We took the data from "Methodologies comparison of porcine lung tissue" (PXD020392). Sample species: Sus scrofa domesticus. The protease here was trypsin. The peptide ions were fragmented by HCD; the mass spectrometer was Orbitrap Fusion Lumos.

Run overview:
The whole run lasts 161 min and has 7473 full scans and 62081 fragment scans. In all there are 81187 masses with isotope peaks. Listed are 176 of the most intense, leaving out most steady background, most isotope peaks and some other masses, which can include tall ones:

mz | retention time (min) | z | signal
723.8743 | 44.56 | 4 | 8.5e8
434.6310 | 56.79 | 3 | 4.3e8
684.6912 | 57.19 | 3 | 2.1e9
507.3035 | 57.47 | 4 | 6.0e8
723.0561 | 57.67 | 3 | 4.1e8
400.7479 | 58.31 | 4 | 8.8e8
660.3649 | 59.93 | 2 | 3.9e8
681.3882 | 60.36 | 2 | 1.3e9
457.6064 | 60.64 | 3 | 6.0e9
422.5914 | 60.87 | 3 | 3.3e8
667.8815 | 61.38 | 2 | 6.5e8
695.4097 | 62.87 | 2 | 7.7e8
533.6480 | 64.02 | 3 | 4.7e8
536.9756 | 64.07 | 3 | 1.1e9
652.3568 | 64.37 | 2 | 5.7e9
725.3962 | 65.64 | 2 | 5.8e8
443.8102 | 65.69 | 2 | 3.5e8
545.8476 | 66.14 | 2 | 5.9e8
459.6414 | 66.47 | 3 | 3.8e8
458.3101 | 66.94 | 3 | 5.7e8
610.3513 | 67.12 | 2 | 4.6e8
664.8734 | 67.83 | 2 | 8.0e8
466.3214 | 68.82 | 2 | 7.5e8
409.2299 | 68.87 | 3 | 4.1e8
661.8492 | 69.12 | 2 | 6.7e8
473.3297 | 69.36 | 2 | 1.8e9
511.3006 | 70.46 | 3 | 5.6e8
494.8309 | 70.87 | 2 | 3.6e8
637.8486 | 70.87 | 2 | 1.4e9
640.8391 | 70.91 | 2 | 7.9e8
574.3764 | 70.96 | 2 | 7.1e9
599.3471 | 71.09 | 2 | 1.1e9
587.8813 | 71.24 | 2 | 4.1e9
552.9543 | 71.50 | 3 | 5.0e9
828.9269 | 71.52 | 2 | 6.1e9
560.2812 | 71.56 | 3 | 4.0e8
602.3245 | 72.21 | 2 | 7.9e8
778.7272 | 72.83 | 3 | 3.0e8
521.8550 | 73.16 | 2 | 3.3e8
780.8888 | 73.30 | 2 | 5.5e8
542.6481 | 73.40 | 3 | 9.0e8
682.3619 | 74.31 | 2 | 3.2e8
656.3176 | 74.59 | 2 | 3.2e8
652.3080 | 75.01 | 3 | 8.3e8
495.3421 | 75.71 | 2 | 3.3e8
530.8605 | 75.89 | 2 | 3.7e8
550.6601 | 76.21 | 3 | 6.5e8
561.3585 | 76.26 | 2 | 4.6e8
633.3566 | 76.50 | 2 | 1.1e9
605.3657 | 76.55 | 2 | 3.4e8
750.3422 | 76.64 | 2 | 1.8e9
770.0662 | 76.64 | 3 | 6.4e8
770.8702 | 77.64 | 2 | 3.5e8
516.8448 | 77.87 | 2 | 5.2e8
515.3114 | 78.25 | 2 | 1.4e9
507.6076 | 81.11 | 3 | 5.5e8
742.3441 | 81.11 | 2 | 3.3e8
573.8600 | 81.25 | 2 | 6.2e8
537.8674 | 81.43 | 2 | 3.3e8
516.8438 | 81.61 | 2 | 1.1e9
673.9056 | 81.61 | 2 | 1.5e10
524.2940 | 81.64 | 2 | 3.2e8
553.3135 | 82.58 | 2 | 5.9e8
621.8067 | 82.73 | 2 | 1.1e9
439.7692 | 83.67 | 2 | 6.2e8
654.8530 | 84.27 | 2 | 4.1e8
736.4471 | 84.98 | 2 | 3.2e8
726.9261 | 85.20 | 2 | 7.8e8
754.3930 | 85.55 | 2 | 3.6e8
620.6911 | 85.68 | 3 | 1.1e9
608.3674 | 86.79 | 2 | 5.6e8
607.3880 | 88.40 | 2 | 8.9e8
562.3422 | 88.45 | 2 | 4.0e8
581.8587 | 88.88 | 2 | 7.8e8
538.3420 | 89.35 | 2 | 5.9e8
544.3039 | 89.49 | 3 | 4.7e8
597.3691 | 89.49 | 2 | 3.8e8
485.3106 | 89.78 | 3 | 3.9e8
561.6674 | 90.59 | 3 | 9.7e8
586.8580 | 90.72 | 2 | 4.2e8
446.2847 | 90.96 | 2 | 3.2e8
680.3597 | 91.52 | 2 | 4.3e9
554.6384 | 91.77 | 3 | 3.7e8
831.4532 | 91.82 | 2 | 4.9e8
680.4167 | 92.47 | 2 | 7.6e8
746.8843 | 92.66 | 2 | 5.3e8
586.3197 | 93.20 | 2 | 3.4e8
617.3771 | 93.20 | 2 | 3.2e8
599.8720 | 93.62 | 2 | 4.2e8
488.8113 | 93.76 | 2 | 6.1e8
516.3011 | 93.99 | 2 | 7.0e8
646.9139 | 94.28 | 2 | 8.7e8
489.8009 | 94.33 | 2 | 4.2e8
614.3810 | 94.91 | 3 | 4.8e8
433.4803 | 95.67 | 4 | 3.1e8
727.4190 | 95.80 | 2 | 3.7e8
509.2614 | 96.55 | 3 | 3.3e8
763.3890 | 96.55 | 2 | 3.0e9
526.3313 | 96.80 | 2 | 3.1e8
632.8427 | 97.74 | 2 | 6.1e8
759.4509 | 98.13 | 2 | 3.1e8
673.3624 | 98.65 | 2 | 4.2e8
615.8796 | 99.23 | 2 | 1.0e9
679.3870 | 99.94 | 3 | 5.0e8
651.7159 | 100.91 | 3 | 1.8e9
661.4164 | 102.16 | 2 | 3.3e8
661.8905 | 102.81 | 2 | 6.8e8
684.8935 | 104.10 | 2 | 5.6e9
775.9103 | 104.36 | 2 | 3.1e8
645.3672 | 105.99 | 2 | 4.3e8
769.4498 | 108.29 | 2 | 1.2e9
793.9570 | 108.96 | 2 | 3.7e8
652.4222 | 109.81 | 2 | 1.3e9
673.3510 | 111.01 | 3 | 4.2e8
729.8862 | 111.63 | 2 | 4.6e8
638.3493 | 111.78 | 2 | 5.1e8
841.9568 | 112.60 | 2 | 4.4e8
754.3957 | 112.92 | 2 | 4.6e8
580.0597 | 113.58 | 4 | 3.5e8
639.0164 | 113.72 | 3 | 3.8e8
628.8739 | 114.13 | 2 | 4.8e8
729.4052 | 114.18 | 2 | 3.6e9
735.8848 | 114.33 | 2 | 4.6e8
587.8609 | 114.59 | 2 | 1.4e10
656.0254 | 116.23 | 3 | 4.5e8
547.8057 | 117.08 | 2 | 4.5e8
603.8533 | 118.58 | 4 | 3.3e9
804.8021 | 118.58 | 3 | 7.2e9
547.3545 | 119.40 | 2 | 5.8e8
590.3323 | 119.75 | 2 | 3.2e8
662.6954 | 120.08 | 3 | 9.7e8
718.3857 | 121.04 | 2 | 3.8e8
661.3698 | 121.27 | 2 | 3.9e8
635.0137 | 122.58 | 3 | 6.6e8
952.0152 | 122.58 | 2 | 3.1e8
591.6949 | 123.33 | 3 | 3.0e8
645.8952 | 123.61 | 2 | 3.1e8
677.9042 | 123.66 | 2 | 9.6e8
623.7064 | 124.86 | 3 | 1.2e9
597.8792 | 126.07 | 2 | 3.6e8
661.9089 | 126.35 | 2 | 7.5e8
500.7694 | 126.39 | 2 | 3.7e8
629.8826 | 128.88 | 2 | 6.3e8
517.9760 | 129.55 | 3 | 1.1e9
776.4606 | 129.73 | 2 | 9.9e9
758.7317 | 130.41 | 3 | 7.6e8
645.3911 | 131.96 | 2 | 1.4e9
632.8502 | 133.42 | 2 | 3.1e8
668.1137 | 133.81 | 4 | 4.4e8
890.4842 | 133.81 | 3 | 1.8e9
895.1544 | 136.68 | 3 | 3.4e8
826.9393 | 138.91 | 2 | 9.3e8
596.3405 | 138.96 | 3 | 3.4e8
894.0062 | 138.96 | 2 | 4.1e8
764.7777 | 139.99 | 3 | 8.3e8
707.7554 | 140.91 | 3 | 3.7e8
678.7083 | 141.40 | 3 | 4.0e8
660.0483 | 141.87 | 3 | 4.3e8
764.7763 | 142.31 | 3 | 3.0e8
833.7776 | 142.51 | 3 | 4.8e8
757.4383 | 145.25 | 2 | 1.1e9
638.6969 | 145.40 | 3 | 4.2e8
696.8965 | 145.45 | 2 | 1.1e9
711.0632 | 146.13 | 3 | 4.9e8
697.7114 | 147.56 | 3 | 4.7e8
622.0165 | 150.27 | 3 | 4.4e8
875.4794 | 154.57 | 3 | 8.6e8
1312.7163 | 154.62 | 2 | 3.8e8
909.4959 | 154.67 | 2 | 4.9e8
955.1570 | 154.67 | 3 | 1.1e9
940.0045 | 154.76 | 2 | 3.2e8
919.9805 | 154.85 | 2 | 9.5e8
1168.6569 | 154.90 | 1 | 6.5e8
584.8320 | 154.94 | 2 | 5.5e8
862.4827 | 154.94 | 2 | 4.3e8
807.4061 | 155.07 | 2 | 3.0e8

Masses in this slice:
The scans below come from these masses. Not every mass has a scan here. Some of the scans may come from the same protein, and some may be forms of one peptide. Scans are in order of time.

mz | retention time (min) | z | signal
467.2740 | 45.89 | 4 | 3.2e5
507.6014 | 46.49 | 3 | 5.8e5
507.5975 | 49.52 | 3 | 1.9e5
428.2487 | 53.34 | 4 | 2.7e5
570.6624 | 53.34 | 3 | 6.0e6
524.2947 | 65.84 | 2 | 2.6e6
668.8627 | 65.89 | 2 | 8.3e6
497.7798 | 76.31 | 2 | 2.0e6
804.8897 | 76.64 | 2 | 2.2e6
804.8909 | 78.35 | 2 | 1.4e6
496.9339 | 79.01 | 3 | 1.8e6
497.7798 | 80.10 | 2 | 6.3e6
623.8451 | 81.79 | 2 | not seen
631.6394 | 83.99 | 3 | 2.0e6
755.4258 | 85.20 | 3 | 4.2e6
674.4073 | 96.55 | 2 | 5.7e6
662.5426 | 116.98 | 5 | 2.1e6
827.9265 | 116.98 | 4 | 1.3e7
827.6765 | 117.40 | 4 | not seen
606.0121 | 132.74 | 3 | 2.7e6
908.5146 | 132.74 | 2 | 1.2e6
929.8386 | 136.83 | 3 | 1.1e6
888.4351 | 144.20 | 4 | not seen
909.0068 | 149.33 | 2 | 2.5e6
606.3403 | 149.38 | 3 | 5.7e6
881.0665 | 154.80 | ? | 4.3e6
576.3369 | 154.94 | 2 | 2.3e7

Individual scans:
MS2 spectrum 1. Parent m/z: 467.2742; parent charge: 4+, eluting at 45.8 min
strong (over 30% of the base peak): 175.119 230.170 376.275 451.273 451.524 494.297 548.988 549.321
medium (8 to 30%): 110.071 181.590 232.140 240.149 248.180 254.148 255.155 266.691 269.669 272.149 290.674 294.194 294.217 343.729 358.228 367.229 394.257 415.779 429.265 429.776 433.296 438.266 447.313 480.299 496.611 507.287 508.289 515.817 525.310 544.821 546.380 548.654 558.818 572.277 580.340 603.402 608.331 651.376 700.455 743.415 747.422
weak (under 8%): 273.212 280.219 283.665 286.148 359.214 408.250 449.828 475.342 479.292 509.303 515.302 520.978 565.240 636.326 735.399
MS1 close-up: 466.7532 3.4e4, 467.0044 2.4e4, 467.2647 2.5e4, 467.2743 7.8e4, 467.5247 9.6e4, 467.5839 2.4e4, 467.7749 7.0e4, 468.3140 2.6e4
Proposed peptide: [TMT6plex]-K[TMT6plex]AEAEEAM[Oxidation]K[TMT6plex]R
ID confidence: probable
Source protein: Laminin subunit gamma-2 (LAMC2, A0A4X1TYB6)
Identified fragments: [(175.119, "y1"), (266.691, "y2^2"), (294.217, "b1^2"), (394.257, "b3^2"), (429.776, "b4^2"), (494.297, "b5^2"), (558.818, "b6^2"), (451.273, "prec-CH4SO^4"), (230.170, "whole tag"), (451.524, "prec-CH4SO^4 13C")]

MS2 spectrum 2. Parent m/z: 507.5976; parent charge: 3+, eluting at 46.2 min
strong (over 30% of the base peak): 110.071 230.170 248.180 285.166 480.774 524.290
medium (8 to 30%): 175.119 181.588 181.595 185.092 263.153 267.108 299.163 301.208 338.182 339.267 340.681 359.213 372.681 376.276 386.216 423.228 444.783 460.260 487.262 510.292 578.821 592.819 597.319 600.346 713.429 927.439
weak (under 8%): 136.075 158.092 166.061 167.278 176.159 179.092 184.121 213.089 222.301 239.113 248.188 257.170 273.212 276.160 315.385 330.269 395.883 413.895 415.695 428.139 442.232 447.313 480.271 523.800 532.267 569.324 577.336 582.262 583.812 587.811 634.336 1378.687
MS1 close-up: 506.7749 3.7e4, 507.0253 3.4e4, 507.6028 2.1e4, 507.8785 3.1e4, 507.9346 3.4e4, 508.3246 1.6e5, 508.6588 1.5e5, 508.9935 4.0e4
Proposed peptide: [TMT6plex]-ETHM[Oxidation]LITQM[Oxidation]R
ID confidence: probable
Source protein: Laminin subunit gamma-2 (LAMC2, A0A4X1TYB6)
Identified fragments: [(175.119, "y1"), (359.213, "b1"), (460.260, "b2"), (597.319, "b3"), (299.163, "b3^2"), (372.681, "b4^2"), (158.092, "y1-NH3"), (386.216, "y3-CH4SO"), (487.262, "y4-CH4SO"), (600.346, "y5-CH4SO"), (713.429, "y6-CH4SO"), (569.324, "a3"), (110.071, "immonium H"), (230.170, "whole tag")]

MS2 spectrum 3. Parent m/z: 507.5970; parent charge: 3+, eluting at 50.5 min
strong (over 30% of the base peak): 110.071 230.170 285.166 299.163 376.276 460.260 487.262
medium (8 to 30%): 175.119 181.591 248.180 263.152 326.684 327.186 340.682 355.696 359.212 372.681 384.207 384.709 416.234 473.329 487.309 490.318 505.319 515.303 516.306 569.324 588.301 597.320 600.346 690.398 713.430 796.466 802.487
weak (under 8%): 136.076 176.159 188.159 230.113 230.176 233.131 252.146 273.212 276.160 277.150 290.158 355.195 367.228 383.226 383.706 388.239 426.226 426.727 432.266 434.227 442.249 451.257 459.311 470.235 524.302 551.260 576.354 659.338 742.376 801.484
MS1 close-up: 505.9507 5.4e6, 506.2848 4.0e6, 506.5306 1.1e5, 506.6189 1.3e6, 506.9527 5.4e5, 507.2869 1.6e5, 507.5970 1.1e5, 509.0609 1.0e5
Same precursor as scan 2, but 4 min later. Shared peaks include that scan's b1, b2, b3, b3^2, b4^2 and y1.
Proposed peptide: [TMT6plex]-ETHM[Oxidation]LITQM[Oxidation]R
ID confidence: confident
Source protein: Laminin subunit gamma-2 (LAMC2, A0A4X1TYB6)
Identified fragments: [(175.119, "y1"), (551.260, "y4"), (359.212, "b1"), (460.260, "b2"), (597.320, "b3"), (299.163, "b3^2"), (372.681, "b4^2"), (487.262, "y4-CH4SO"), (600.346, "y5-CH4SO"), (713.430, "y6-CH4SO"), (442.249, "b2-H2O"), (290.158, "b3-H2O^2"), (432.266, "a2"), (569.324, "a3"), (110.071, "immonium H"), (230.170, "whole tag")]

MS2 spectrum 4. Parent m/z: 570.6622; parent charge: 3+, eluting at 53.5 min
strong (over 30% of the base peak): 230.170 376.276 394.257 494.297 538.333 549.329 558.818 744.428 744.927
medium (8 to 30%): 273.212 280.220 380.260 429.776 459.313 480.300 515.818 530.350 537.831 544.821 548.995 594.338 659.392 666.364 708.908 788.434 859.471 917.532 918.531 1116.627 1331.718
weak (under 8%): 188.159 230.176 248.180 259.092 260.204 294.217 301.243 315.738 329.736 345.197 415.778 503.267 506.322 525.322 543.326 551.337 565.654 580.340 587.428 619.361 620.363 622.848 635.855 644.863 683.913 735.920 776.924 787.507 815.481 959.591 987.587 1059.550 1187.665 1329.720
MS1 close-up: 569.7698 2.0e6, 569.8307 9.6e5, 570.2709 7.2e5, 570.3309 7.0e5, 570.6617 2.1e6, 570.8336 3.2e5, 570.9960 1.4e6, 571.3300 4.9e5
Compared with scan 1, this peptide measures about 156.10 Da lighter. Recurring here: scan 1's b1^2, b3^2, b4^2, b5^2 and b6^2.
Proposed peptide: [TMT6plex]-K[TMT6plex]AEAEEAM[Oxidation]K[TMT6plex]
ID confidence: confident
Source protein: Laminin subunit gamma-2 (LAMC2, A0A4X1TYB6)
Identified fragments: [(376.276, "y1"), (587.428, "b1"), (294.217, "b1^2"), (329.736, "b2^2"), (787.507, "b3"), (394.257, "b3^2"), (429.776, "b4^2"), (987.587, "b5"), (494.297, "b5^2"), (1116.627, "b6"), (558.818, "b6^2"), (1187.665, "b7"), (459.313, "y2-CH4SO"), (530.350, "y3-CH4SO"), (659.392, "y4-CH4SO"), (788.434, "y5-CH4SO"), (859.471, "y6-CH4SO"), (1059.550, "y8-CH4SO"), (959.591, "a5"), (549.329, "prec-CH4SO^3"), (230.170, "whole tag")]

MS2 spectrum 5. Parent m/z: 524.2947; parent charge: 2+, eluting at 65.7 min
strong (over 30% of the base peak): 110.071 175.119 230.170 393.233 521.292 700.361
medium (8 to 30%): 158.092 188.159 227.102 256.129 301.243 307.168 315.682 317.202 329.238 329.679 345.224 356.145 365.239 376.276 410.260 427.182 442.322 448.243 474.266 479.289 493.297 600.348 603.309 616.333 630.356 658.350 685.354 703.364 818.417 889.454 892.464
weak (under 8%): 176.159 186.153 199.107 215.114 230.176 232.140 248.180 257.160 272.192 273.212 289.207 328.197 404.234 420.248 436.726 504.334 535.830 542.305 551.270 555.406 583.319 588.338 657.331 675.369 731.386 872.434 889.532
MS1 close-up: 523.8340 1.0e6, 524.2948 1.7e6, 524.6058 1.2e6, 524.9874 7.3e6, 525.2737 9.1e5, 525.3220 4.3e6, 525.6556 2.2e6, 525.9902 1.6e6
Proposed peptide: [TMT6plex]-MSAPSLGR
ID confidence: possible
Competing matches: [TMT6plex]-SMAPSLGR, unlikely
The order of two neighbouring residues is in doubt.
Source protein: Activating molecule in BECN1-regulated autophagy protein 1 (AMBRA1, A0A8D1G7P5), if the peptide is right
Identified fragments (top candidate): [(175.119, "y1"), (232.140, "y2"), (345.224, "y3"), (600.348, "y6"), (448.243, "b2"), (616.333, "b4"), (703.364, "b5"), (158.092, "y1-NH3"), (215.114, "y2-NH3"), (328.197, "y3-NH3"), (583.319, "y6-NH3"), (685.354, "b5-H2O"), (420.248, "a2"), (588.338, "a4"), (675.369, "a5"), (256.129, "int(SAP)"), (230.170, "whole tag")]
Probably mixed in: [TMT6plex]-YQHVDPEEAVR, 3+, precursor 524.61. Ions: y4 474.266, b2 521.292, y5 603.309, b3 658.350, y6 700.361

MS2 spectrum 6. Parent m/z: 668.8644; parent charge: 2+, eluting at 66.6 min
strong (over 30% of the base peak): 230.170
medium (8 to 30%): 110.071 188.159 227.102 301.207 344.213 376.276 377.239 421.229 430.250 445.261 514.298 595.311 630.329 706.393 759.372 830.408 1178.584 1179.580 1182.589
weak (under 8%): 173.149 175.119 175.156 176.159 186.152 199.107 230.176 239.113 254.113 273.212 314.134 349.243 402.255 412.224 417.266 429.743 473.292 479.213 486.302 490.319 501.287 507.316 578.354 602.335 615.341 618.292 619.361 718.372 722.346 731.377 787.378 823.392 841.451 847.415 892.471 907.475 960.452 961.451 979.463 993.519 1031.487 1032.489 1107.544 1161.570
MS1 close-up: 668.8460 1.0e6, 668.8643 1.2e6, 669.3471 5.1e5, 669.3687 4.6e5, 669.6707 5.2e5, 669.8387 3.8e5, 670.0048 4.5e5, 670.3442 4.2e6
Proposed peptide: [TMT6plex]-AEAEEAMK[TMT6plex]
ID confidence: confident
Source protein: Laminin subunit gamma-2 (LAMC2, A0A4X1TYB6)
Identified fragments: [(376.276, "y1"), (507.316, "y2"), (578.354, "y3"), (907.475, "y6"), (301.207, "b1"), (430.250, "b2"), (501.287, "b3"), (630.329, "b4"), (759.372, "b5"), (830.408, "b6"), (961.451, "b7"), (273.212, "a1"), (402.255, "a2"), (473.292, "a3"), (602.335, "a4"), (731.377, "a5"), (230.170, "whole tag")]

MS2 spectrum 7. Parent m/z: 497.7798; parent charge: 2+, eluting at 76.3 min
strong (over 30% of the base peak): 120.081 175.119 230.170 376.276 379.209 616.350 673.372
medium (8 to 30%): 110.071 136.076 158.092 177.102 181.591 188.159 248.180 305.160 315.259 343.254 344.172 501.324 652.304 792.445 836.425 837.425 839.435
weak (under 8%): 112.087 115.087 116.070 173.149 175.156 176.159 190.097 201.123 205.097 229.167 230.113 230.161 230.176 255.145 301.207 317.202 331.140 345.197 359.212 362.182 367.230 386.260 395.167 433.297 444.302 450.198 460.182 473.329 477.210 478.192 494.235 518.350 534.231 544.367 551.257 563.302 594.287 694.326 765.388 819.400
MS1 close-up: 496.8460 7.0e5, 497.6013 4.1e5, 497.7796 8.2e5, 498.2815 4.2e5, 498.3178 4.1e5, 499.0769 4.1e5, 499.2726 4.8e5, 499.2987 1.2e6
Proposed peptide: [TMT6plex]-LTGN[Deamidated]GFR
ID confidence: confident
Source protein: Laminin subunit gamma-2 (LAMC2, A0A4X1TYB6)
Identified fragments: [(175.119, "y1"), (379.209, "y3"), (494.235, "y4"), (551.257, "y5"), (652.304, "y6"), (343.254, "b1"), (444.302, "b2"), (501.324, "b3"), (616.350, "b4"), (673.372, "b5"), (158.092, "y1-NH3"), (305.160, "y2-NH3"), (362.182, "y3-NH3"), (477.210, "y4-NH3"), (534.231, "y5-NH3"), (315.259, "a1"), (473.329, "a3"), (177.102, "int(GF-CO)"), (205.097, "int(GF)"), (112.087, "immonium R-NH3"), (120.081, "immonium F"), (230.170, "whole tag")]

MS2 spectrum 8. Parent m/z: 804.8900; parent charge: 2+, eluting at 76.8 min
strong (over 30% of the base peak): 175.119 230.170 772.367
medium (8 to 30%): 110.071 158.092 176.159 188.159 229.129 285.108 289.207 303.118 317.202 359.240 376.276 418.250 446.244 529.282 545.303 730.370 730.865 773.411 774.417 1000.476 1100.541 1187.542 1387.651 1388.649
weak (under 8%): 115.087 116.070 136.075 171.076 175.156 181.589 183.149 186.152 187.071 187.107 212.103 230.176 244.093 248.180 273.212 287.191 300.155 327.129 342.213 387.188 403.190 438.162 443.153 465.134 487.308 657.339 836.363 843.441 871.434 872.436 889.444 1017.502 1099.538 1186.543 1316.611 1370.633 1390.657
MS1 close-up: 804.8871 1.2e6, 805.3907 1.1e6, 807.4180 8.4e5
Proposed peptide: [TMT6plex]-SEM[Oxidation]QDVEGELAR
ID confidence: confident
Source protein: Laminin subunit gamma-2 (LAMC2, A0A4X1TYB6)
Identified fragments: [(175.119, "y1"), (359.240, "y3"), (545.303, "y5"), (773.411, "y7"), (317.202, "b1"), (446.244, "b2"), (836.363, "b5"), (158.092, "y1-NH3"), (229.129, "y2-NH3"), (342.213, "y3-NH3"), (1099.538, "y10-CH4SO"), (529.282, "b3-CH4SO"), (657.339, "b4-CH4SO"), (772.367, "b5-CH4SO"), (871.434, "b6-CH4SO"), (1000.476, "b7-CH4SO"), (1186.543, "b9-CH4SO"), (289.207, "a1"), (418.250, "a2"), (300.155, "int(GEL)"), (230.170, "whole tag"), (872.436, "b6-CH4SO 13C")]

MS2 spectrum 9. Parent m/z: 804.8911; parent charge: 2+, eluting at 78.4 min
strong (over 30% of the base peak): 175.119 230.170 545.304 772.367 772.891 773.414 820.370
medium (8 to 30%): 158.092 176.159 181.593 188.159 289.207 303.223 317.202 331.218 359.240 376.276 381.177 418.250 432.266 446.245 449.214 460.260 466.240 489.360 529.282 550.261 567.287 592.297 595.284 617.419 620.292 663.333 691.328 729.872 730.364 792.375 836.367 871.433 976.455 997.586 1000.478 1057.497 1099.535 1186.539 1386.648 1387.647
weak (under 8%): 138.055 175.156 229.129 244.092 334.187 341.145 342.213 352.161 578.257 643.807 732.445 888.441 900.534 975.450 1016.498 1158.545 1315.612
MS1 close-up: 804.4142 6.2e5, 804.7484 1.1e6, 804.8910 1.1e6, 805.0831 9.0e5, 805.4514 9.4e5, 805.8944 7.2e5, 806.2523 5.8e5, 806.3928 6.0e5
Same precursor as scan 8, but 2 min later. Recurring here: scan 8's b1, b2, b5, y1, y3, y5 and y7.
Proposed peptide: [TMT6plex]-SEM[Oxidation]QDVEGELAR
ID confidence: confident
Source protein: Laminin subunit gamma-2 (LAMC2, A0A4X1TYB6)
Identified fragments: [(175.119, "y1"), (359.240, "y3"), (545.304, "y5"), (773.414, "y7"), (888.441, "y8"), (1016.498, "y9"), (317.202, "b1"), (446.245, "b2"), (836.367, "b5"), (158.092, "y1-NH3"), (229.129, "y2-NH3"), (342.213, "y3-NH3"), (1099.535, "y10-CH4SO"), (529.282, "b3-CH4SO"), (772.367, "b5-CH4SO"), (871.433, "b6-CH4SO"), (1000.478, "b7-CH4SO"), (1057.497, "b8-CH4SO"), (1186.539, "b9-CH4SO"), (289.207, "a1"), (418.250, "a2"), (772.891, "prec-CH4SO^2"), (230.170, "whole tag")]

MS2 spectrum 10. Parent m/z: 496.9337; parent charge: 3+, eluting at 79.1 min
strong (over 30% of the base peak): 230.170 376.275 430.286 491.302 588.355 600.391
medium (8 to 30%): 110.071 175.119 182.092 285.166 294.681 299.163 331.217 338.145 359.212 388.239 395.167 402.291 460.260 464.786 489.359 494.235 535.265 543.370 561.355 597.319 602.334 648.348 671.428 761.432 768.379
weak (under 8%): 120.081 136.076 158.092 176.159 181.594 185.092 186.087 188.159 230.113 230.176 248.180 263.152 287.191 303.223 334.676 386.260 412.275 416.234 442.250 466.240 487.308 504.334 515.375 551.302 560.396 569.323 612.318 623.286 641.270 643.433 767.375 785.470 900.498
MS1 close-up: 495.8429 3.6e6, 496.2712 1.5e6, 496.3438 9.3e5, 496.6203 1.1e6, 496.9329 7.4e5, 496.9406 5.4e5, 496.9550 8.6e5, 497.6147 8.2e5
Relative to scan 3, this peptide measures about 31.99 Da lighter. The peaks in common include scan 3's b1, b2, b3, b3^2 and y1.
Proposed peptide: [TMT6plex]-ETHMLITQMR
ID confidence: confident
Source protein: Laminin subunit gamma-2 (LAMC2, A0A4X1TYB6)
Identified fragments: [(175.119, "y1"), (535.265, "y4"), (648.348, "y5"), (761.432, "y6"), (359.212, "b1"), (460.260, "b2"), (597.319, "b3"), (299.163, "b3^2"), (158.092, "y1-NH3"), (442.250, "b2-H2O"), (331.217, "a1"), (569.323, "a3"), (110.071, "immonium H"), (230.170, "whole tag")]
Probably mixed in: [TMT6plex]-TVLGANDPDK[TMT6plex], 3+, precursor 496.62. Ions: y1 376.275, b2 430.286, y2 491.302, b3 543.370, y3 588.355, b4 600.391, b5 671.428, b6 785.470, b7 900.498

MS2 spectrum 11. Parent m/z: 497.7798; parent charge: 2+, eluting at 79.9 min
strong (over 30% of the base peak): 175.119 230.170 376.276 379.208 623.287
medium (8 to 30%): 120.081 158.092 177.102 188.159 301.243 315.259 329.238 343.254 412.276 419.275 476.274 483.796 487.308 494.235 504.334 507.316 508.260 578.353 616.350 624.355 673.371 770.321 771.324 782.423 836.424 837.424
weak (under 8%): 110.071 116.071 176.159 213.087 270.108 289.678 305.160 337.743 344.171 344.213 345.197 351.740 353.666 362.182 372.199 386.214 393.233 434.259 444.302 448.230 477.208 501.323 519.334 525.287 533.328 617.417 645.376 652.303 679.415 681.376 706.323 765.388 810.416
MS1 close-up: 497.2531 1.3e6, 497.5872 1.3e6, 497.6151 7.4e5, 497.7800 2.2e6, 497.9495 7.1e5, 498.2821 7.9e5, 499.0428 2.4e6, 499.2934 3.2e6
The same precursor as scan 7, but 4 min later. Shared peaks include that scan's b2, b3, b4, b5, y1, y3, y4 and y6.
Proposed peptide: [TMT6plex]-LTGN[Deamidated]GFR
ID confidence: confident
Source protein: Laminin subunit gamma-2 (LAMC2, A0A4X1TYB6)
Identified fragments: [(175.119, "y1"), (379.208, "y3"), (494.235, "y4"), (652.303, "y6"), (343.254, "b1"), (444.302, "b2"), (501.323, "b3"), (616.350, "b4"), (673.371, "b5"), (158.092, "y1-NH3"), (305.160, "y2-NH3"), (362.182, "y3-NH3"), (477.208, "y4-NH3"), (315.259, "a1"), (645.376, "a5"), (120.081, "immonium F"), (230.170, "whole tag")]

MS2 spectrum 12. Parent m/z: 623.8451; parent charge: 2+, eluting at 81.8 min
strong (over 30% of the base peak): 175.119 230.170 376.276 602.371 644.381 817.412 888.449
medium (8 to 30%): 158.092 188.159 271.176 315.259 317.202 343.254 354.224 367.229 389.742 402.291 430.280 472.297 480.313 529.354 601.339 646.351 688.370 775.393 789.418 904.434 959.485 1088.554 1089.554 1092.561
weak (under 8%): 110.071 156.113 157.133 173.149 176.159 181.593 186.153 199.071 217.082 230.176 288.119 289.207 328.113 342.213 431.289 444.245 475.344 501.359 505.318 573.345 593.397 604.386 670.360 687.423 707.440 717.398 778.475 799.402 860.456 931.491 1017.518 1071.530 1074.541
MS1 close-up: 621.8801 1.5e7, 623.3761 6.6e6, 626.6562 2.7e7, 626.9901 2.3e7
Proposed peptide: [TMT6plex]-LEESEAALR
ID confidence: confident
Source protein: Laminin subunit gamma-2 (LAMC2, A0A4X1TYB6)
Identified fragments: [(175.119, "y1"), (430.280, "y4"), (646.351, "y6"), (775.393, "y7"), (904.434, "y8"), (343.254, "b1"), (472.297, "b2"), (601.339, "b3"), (688.370, "b4"), (817.412, "b5"), (888.449, "b6"), (959.485, "b7"), (158.092, "y1-NH3"), (271.176, "y2-NH3"), (342.213, "y3-NH3"), (670.360, "b4-H2O"), (799.402, "b5-H2O"), (315.259, "a1"), (573.345, "a3"), (789.418, "a5"), (860.456, "a6"), (931.491, "a7"), (288.119, "int(SEA)"), (230.170, "whole tag")]

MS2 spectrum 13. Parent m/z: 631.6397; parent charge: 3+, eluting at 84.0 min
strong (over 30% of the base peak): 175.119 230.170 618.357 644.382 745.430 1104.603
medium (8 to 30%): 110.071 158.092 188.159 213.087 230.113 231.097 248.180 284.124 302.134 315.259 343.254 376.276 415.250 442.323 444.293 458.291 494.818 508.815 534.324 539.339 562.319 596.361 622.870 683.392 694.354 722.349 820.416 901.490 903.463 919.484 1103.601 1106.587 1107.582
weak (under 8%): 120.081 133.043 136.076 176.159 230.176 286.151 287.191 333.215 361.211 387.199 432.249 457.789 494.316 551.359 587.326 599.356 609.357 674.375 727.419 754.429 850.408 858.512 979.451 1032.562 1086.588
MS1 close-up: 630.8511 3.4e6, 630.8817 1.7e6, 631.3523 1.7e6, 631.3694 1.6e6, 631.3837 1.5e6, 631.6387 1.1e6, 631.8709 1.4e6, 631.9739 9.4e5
Proposed peptide: [TMT6plex]-GQFC[Carbamidomethyl]QEC[Carbamidomethyl]ASGYK[TMT6plex]
ID confidence: confident
Source protein: Laminin subunit gamma-2 (LAMC2, A0A4X1TYB6)
Identified fragments: [(376.276, "y1"), (539.339, "y2"), (596.361, "y3"), (683.392, "y4"), (754.429, "y5"), (287.191, "b1"), (415.250, "b2"), (562.319, "b3"), (722.349, "b4"), (850.408, "b5"), (979.451, "b6"), (534.324, "a3"), (694.354, "a4"), (120.081, "immonium F"), (133.043, "immonium C(cam)"), (136.076, "immonium Y"), (230.170, "whole tag")]
Probably mixed in: [TMT6plex]-LVSDTITQR, 2+, precursor 631.37. Ions: y1 175.119, b2 442.323, y5 618.357, b4 644.382, b5 745.430, y7 820.416, b6 858.512, y8 919.484

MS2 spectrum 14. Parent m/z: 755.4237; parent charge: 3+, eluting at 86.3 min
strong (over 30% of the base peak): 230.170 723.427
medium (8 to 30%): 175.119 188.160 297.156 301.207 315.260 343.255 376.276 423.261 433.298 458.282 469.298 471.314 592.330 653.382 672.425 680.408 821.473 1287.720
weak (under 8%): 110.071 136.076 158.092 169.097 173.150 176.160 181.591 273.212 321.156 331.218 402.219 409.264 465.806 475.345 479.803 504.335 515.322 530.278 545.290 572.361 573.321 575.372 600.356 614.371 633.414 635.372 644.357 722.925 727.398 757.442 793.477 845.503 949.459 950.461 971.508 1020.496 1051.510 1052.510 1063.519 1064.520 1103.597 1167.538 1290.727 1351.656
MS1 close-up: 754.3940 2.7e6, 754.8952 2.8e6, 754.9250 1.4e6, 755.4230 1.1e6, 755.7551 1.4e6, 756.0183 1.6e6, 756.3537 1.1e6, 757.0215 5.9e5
Proposed peptide: [TMT6plex]-APAPSPAPAQVSAAM[Oxidation]PAAGK[TMT6plex]
ID confidence: probable
Source protein: Specifically androgen-regulated gene protein (A0A8D0YJP7)
Identified fragments: [(376.276, "y1"), (433.298, "y2"), (504.335, "y3"), (575.372, "y4"), (672.425, "y5"), (301.207, "b1"), (469.298, "b3"), (653.382, "b5"), (821.473, "b7"), (635.372, "b5-H2O"), (273.212, "a1"), (793.477, "a7"), (230.170, "whole tag")]

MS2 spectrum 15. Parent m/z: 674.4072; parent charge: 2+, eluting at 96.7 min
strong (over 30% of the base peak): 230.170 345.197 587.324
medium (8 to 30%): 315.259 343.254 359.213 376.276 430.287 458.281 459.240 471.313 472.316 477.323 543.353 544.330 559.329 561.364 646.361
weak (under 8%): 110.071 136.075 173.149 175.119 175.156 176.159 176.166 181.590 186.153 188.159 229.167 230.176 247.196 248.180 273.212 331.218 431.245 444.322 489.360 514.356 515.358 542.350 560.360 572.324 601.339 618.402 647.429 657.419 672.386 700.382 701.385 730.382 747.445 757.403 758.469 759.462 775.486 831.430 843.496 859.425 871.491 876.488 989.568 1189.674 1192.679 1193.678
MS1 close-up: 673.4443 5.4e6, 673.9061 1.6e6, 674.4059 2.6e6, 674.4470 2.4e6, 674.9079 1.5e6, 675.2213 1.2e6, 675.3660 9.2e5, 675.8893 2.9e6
Proposed peptide: [TMT6plex]-DNIQGITK[TMT6plex] as its M+1 isotope
ID confidence: probable
Source protein: Histone H4 (P62802)
Identified fragments: [(376.276, "y1"), (477.323, "y2"), (647.429, "y4"), (775.486, "y5"), (345.197, "b1"), (459.240, "b2"), (572.324, "b3"), (700.382, "b4"), (757.403, "b5"), (431.245, "a2"), (544.330, "a3"), (672.386, "a4"), (230.170, "whole tag"), (701.385, "b4 13C")]

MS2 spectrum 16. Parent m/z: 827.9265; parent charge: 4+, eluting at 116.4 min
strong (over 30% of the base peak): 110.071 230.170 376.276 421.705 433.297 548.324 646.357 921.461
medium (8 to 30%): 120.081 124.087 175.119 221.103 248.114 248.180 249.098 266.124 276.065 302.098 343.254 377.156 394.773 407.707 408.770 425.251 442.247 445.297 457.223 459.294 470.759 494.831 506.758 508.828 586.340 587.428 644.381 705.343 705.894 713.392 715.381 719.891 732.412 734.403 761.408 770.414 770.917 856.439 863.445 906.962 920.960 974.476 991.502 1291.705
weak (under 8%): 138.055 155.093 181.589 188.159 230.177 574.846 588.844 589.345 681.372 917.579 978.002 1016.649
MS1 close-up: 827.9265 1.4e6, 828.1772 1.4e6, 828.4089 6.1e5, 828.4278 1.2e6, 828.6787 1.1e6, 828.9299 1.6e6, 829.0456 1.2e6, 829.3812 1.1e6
Proposed peptide: [TMT6plex]-K[TMT6plex]TQTVC[Carbamidomethyl]DFTN[Deamidated]GELVQHQEWDGK[TMT6plex]
ID confidence: probable
Source protein: Cytosolic fatty-acid binding proteins domain-containing protein (A0A8D0WWD7)
Identified fragments: [(376.276, "y1"), (433.297, "y2"), (548.324, "y3"), (734.403, "y4"), (863.445, "y5"), (991.502, "y6"), (587.428, "b1"), (408.770, "b3^2"), (917.579, "b4"), (459.294, "b4^2"), (1016.649, "b5"), (508.828, "b5^2"), (588.844, "b6^2"), (1291.705, "b7"), (646.357, "b7^2"), (719.891, "b8^2"), (770.414, "b9^2"), (856.439, "b11^2"), (920.960, "b12^2"), (974.476, "y6-NH3"), (761.408, "b9-H2O^2"), (266.124, "int(QH)"), (276.065, "int(C[Carbamidomethyl]D)"), (302.098, "int(N[Deamidated]GE)"), (110.071, "immonium H"), (120.081, "immonium F"), (230.170, "whole tag"), (589.345, "b6^2 13C"), (770.917, "b9^2 13C"), (921.461, "b12^2 13C")]

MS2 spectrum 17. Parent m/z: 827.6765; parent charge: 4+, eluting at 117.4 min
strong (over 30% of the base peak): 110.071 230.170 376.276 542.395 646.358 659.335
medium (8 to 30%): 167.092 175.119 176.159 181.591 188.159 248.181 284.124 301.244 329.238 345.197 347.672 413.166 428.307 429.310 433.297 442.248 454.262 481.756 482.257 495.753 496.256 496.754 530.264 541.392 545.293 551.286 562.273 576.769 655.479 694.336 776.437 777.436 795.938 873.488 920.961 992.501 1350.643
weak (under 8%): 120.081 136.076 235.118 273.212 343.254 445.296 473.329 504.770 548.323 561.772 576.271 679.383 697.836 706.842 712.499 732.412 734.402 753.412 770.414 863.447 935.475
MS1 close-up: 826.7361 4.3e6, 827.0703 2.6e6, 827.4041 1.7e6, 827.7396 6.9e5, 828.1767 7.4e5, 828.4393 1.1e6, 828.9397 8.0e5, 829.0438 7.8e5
Relative to scan 16, this peptide measures about 1.00 Da lighter. Recurring here: that scan's b7^2, b9^2, y1, y2, y3, y4 and y5.
Proposed peptide: [TMT6plex]-K[TMT6plex]TQTVC[Carbamidomethyl]DFTNGELVQHQEWDGK[TMT6plex]
ID confidence: probable
Source protein: Cytosolic fatty-acid binding proteins domain-containing protein (A0A8D0WWD7)
Identified fragments: [(376.276, "y1"), (433.297, "y2"), (548.323, "y3"), (734.402, "y4"), (863.447, "y5"), (496.256, "y6^2"), (935.475, "y14^2"), (646.358, "b7^2"), (770.414, "b9^2"), (110.071, "immonium H"), (120.081, "immonium F"), (230.170, "whole tag"), (496.754, "y6^2 13C")]

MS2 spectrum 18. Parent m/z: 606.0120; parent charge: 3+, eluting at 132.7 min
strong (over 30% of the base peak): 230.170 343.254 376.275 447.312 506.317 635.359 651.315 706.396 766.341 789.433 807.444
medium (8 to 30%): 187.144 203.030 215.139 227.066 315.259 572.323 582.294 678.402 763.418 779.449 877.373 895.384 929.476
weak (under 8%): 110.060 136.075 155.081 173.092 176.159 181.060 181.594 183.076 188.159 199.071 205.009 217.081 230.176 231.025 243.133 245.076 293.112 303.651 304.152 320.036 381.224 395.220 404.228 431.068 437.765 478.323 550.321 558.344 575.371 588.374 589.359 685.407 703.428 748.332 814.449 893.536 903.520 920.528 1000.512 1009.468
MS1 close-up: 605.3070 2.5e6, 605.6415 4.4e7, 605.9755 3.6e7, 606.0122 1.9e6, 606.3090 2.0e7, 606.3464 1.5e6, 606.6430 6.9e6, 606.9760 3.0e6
Proposed peptide: [TMT6plex]-LNDLEDALQQAK[TMT6plex]
ID confidence: confident
Source protein: Keratin, type II cytoskeletal 1 (KRT1, P04264, Homo sapiens) (or a close relative), a common contaminant
Identified fragments: [(376.275, "y1"), (447.312, "y2"), (575.371, "y3"), (703.428, "y4"), (343.254, "b1"), (572.323, "b3"), (685.407, "b4"), (814.449, "b5"), (929.476, "b6"), (1000.512, "b7"), (558.344, "y3-NH3"), (315.259, "a1"), (230.170, "whole tag")]

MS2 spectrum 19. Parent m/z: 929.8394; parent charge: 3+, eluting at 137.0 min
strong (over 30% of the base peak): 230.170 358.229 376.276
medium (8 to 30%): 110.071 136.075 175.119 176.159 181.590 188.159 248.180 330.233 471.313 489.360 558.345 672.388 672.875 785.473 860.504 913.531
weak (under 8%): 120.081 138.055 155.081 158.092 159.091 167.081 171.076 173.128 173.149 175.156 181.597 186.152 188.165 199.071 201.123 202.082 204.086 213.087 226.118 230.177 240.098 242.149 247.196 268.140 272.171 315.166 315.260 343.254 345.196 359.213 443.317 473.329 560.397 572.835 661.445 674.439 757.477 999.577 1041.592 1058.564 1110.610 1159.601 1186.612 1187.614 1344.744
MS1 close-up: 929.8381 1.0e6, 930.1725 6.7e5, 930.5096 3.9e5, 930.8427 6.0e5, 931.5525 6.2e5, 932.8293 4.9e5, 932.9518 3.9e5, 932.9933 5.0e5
Proposed peptide: [TMT6plex]-QISNLQQSISDAEQRGENALK[TMT6plex]
ID confidence: confident
Source protein: Keratin, type II cytoskeletal 1 (KRT1, P04264, Homo sapiens) (or a close relative), a common contaminant
Identified fragments: [(376.276, "y1"), (489.360, "y2"), (560.397, "y3"), (674.439, "y4"), (860.504, "y6"), (572.835, "y8^2"), (1344.744, "y10"), (672.875, "y10^2"), (1058.564, "y17^2"), (358.229, "b1"), (471.313, "b2"), (558.345, "b3"), (672.388, "b4"), (785.473, "b5"), (913.531, "b6"), (1041.592, "b7"), (999.577, "y7-NH3"), (1110.610, "b8-H2O"), (330.233, "a1"), (443.317, "a2"), (757.477, "a5"), (173.128, "int(IS-CO)"), (201.123, "int(IS)"), (202.082, "int(SN)"), (242.149, "int(LQ)"), (315.166, "int(ISN)"), (230.170, "whole tag")]

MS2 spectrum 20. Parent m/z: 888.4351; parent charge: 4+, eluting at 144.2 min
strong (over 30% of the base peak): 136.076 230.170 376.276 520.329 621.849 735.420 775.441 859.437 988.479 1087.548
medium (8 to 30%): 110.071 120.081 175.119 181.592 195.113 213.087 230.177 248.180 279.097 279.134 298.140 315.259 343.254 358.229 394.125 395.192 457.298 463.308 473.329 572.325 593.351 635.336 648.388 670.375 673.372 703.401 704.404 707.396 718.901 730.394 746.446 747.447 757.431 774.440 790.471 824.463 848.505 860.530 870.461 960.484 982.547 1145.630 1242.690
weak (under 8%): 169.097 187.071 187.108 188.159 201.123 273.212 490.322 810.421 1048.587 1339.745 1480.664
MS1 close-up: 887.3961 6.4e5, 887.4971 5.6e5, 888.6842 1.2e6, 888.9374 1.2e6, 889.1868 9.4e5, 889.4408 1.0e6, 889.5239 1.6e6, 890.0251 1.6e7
Proposed peptide: [TMT6plex]-QVDTGEEVYDDVDASDFPPPPAELSQGSK[TMT6plex]
ID confidence: confident
Source protein: FYN-binding protein 1 (FYB1, A0A4X1T622)
Identified fragments: [(376.276, "y1"), (463.308, "y2"), (520.329, "y3"), (648.388, "y4"), (735.420, "y5"), (848.505, "y6"), (1048.587, "y8"), (1145.630, "y9"), (1242.690, "y10"), (621.849, "y10^2"), (1339.745, "y11"), (670.375, "y11^2"), (718.901, "y12^2"), (358.229, "b1"), (457.298, "b2"), (572.325, "b3"), (673.372, "b4"), (730.394, "b5"), (859.437, "b6"), (988.479, "b7"), (1087.548, "b8"), (1480.664, "b11"), (960.484, "a7"), (169.097, "int(PA)"), (187.071, "int(GE)"), (195.113, "int(PP)"), (201.123, "int(LS)"), (279.097, "int(YD)"), (298.140, "int(PAE)"), (394.125, "int(YDD)"), (395.192, "int(PPAE)"), (120.081, "immonium F"), (136.076, "immonium Y"), (230.170, "whole tag")]

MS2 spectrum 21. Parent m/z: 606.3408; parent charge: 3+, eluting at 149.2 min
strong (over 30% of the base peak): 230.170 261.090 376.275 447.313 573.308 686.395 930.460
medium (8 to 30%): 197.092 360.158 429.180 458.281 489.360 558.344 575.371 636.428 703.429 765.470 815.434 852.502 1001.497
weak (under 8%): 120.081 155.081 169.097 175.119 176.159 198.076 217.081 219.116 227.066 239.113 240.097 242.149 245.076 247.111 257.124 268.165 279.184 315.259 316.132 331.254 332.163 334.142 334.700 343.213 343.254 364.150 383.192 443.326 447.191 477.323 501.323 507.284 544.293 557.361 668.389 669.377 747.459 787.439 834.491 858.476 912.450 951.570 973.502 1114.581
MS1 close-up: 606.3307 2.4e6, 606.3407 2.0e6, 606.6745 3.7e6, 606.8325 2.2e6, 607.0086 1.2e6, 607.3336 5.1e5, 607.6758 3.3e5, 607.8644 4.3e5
Compared with scan 18, this peptide measures about 0.99 Da heavier. Shared peaks include that scan's b1, y1, y2, y3 and y4. Shifted by that mass: scan 18's b3 to 573.308, b4 to 686.395, b5 to 815.434, b6 to 930.460, b7 to 1001.497.
Proposed peptide: [TMT6plex]-LN[Deamidated]DLEDALQQAK[TMT6plex]
ID confidence: confident
Source protein: Keratin, type II cytoskeletal 1 (KRT1, P04264, Homo sapiens) (or a close relative), a common contaminant
Identified fragments: [(376.275, "y1"), (447.313, "y2"), (575.371, "y3"), (703.429, "y4"), (343.254, "b1"), (458.281, "b2"), (573.308, "b3"), (686.395, "b4"), (815.434, "b5"), (930.460, "b6"), (1001.497, "b7"), (1114.581, "b8"), (557.361, "y3-H2O"), (558.344, "y3-NH3"), (912.450, "b6-H2O"), (315.259, "a1"), (787.439, "a5"), (973.502, "a7"), (217.081, "int(ED-CO)"), (227.066, "int(ED-H2O)"), (242.149, "int(LQ)"), (245.076, "int(ED)"), (257.124, "int(QQ)"), (230.170, "whole tag")]

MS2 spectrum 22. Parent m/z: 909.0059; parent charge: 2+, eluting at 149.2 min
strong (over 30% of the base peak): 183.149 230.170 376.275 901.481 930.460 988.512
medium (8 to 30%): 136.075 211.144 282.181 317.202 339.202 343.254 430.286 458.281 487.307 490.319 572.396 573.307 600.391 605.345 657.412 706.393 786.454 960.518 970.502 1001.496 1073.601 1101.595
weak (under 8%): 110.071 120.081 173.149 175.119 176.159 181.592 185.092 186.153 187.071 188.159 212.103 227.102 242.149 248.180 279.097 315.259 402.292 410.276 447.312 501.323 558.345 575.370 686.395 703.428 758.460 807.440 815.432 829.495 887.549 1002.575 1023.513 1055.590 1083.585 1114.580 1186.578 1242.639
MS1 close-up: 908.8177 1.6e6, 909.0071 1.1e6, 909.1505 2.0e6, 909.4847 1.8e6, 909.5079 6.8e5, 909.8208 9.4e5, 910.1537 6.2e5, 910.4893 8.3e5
Same neutral mass as scan 21, in a different charge state and at about the same time. Shared peaks include scan 21's b5, b6, b7, b8, y1, y2, y3 and y4.
Proposed peptide: [TMT6plex]-LN[Deamidated]DLEDALQQAK[TMT6plex]
ID confidence: confident
Source protein: Keratin, type II cytoskeletal 1 (KRT1, P04264, Homo sapiens) (or a close relative), a common contaminant
Identified fragments: [(376.275, "y1"), (447.312, "y2"), (575.370, "y3"), (703.428, "y4"), (887.549, "y6"), (1002.575, "y7"), (343.254, "b1"), (458.281, "b2"), (573.307, "b3"), (686.395, "b4"), (815.432, "b5"), (930.460, "b6"), (1001.496, "b7"), (1114.580, "b8"), (1242.639, "b9"), (558.345, "y3-NH3"), (315.259, "a1"), (430.286, "a2"), (230.170, "whole tag")]

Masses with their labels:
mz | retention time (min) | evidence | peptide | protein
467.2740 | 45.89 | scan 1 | [TMT6plex]-K[TMT6plex]AEAEEAM[Oxidation]K[TMT6plex]R | LAMC2
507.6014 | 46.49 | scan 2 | [TMT6plex]-ETHM[Oxidation]LITQM[Oxidation]R | LAMC2
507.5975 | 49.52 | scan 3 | [TMT6plex]-ETHM[Oxidation]LITQM[Oxidation]R | LAMC2
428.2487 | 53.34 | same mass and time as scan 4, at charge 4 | [TMT6plex]-K[TMT6plex]AEAEEAM[Oxidation]K[TMT6plex] | LAMC2
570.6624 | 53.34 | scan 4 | [TMT6plex]-K[TMT6plex]AEAEEAM[Oxidation]K[TMT6plex] | LAMC2
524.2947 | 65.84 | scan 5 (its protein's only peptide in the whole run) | [TMT6plex]-MSAPSLGR (uncertain) | AMBRA1, if the peptide is right (rests on one peptide)
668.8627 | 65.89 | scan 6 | [TMT6plex]-AEAEEAMK[TMT6plex] | LAMC2
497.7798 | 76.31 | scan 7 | [TMT6plex]-LTGN[Deamidated]GFR | LAMC2
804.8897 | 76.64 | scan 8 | [TMT6plex]-SEM[Oxidation]QDVEGELAR | LAMC2
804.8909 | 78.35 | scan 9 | [TMT6plex]-SEM[Oxidation]QDVEGELAR | LAMC2
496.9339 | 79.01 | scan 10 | [TMT6plex]-ETHMLITQMR | LAMC2
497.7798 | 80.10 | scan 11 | [TMT6plex]-LTGN[Deamidated]GFR | LAMC2
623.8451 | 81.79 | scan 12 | [TMT6plex]-LEESEAALR | LAMC2
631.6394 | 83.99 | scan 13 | [TMT6plex]-GQFC[Carbamidomethyl]QEC[Carbamidomethyl]ASGYK[TMT6plex] | LAMC2
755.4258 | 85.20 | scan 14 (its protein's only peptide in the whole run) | [TMT6plex]-APAPSPAPAQVSAAM[Oxidation]PAAGK[TMT6plex] | Specifically androgen-regulated gene protein (A0A8D0YJP7) (rests on one peptide)
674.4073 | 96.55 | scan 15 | [TMT6plex]-DNIQGITK[TMT6plex] as its M+1 isotope | Histone H4 (P62802)
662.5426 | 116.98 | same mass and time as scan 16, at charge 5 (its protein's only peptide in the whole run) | [TMT6plex]-K[TMT6plex]TQTVC[Carbamidomethyl]DFTN[Deamidated]GELVQHQEWDGK[TMT6plex] | Cytosolic fatty-acid binding proteins domain-containing protein (A0A8D0WWD7) (rests on one peptide)
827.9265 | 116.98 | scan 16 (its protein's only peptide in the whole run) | [TMT6plex]-K[TMT6plex]TQTVC[Carbamidomethyl]DFTN[Deamidated]GELVQHQEWDGK[TMT6plex] | Cytosolic fatty-acid binding proteins domain-containing protein (A0A8D0WWD7) (rests on one peptide)
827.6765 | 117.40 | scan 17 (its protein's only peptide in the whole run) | [TMT6plex]-K[TMT6plex]TQTVC[Carbamidomethyl]DFTNGELVQHQEWDGK[TMT6plex] | Cytosolic fatty-acid binding proteins domain-containing protein (A0A8D0WWD7) (rests on one peptide)
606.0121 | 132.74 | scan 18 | [TMT6plex]-LNDLEDALQQAK[TMT6plex] | KRT1 of Homo sapiens (or a close relative), a contaminant
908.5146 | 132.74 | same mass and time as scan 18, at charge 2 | [TMT6plex]-LNDLEDALQQAK[TMT6plex] | KRT1 of Homo sapiens (or a close relative), a contaminant
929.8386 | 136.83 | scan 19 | [TMT6plex]-QISNLQQSISDAEQRGENALK[TMT6plex] | KRT1 of Homo sapiens (or a close relative), a contaminant
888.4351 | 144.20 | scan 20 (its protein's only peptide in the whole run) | [TMT6plex]-QVDTGEEVYDDVDASDFPPPPAELSQGSK[TMT6plex] | FYB1 (rests on one peptide)
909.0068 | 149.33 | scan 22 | [TMT6plex]-LN[Deamidated]DLEDALQQAK[TMT6plex] | KRT1 of Homo sapiens (or a close relative), a contaminant
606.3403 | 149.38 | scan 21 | [TMT6plex]-LN[Deamidated]DLEDALQQAK[TMT6plex] | KRT1 of Homo sapiens (or a close relative), a contaminant
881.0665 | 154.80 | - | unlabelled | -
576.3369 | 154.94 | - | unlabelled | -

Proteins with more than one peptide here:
- Scans 1, 2, 3, 4, 6, 7, 8, 9, 10, 11, 12 and 13: 8 peptides of Laminin subunit gamma-2 (LAMC2, A0A4X1TYB6). These scans cover residues 46-52, 390-401, 719-728, 731-739, 964-973 and 1049-1060 of its 1191 residues.
- Scans 18, 19, 21 and 22: 2 peptides of Keratin, type II cytoskeletal 1 (KRT1, P04264, Homo sapiens), a common contaminant. These scans cover residues 418-438 and 444-455 of its 644 residues.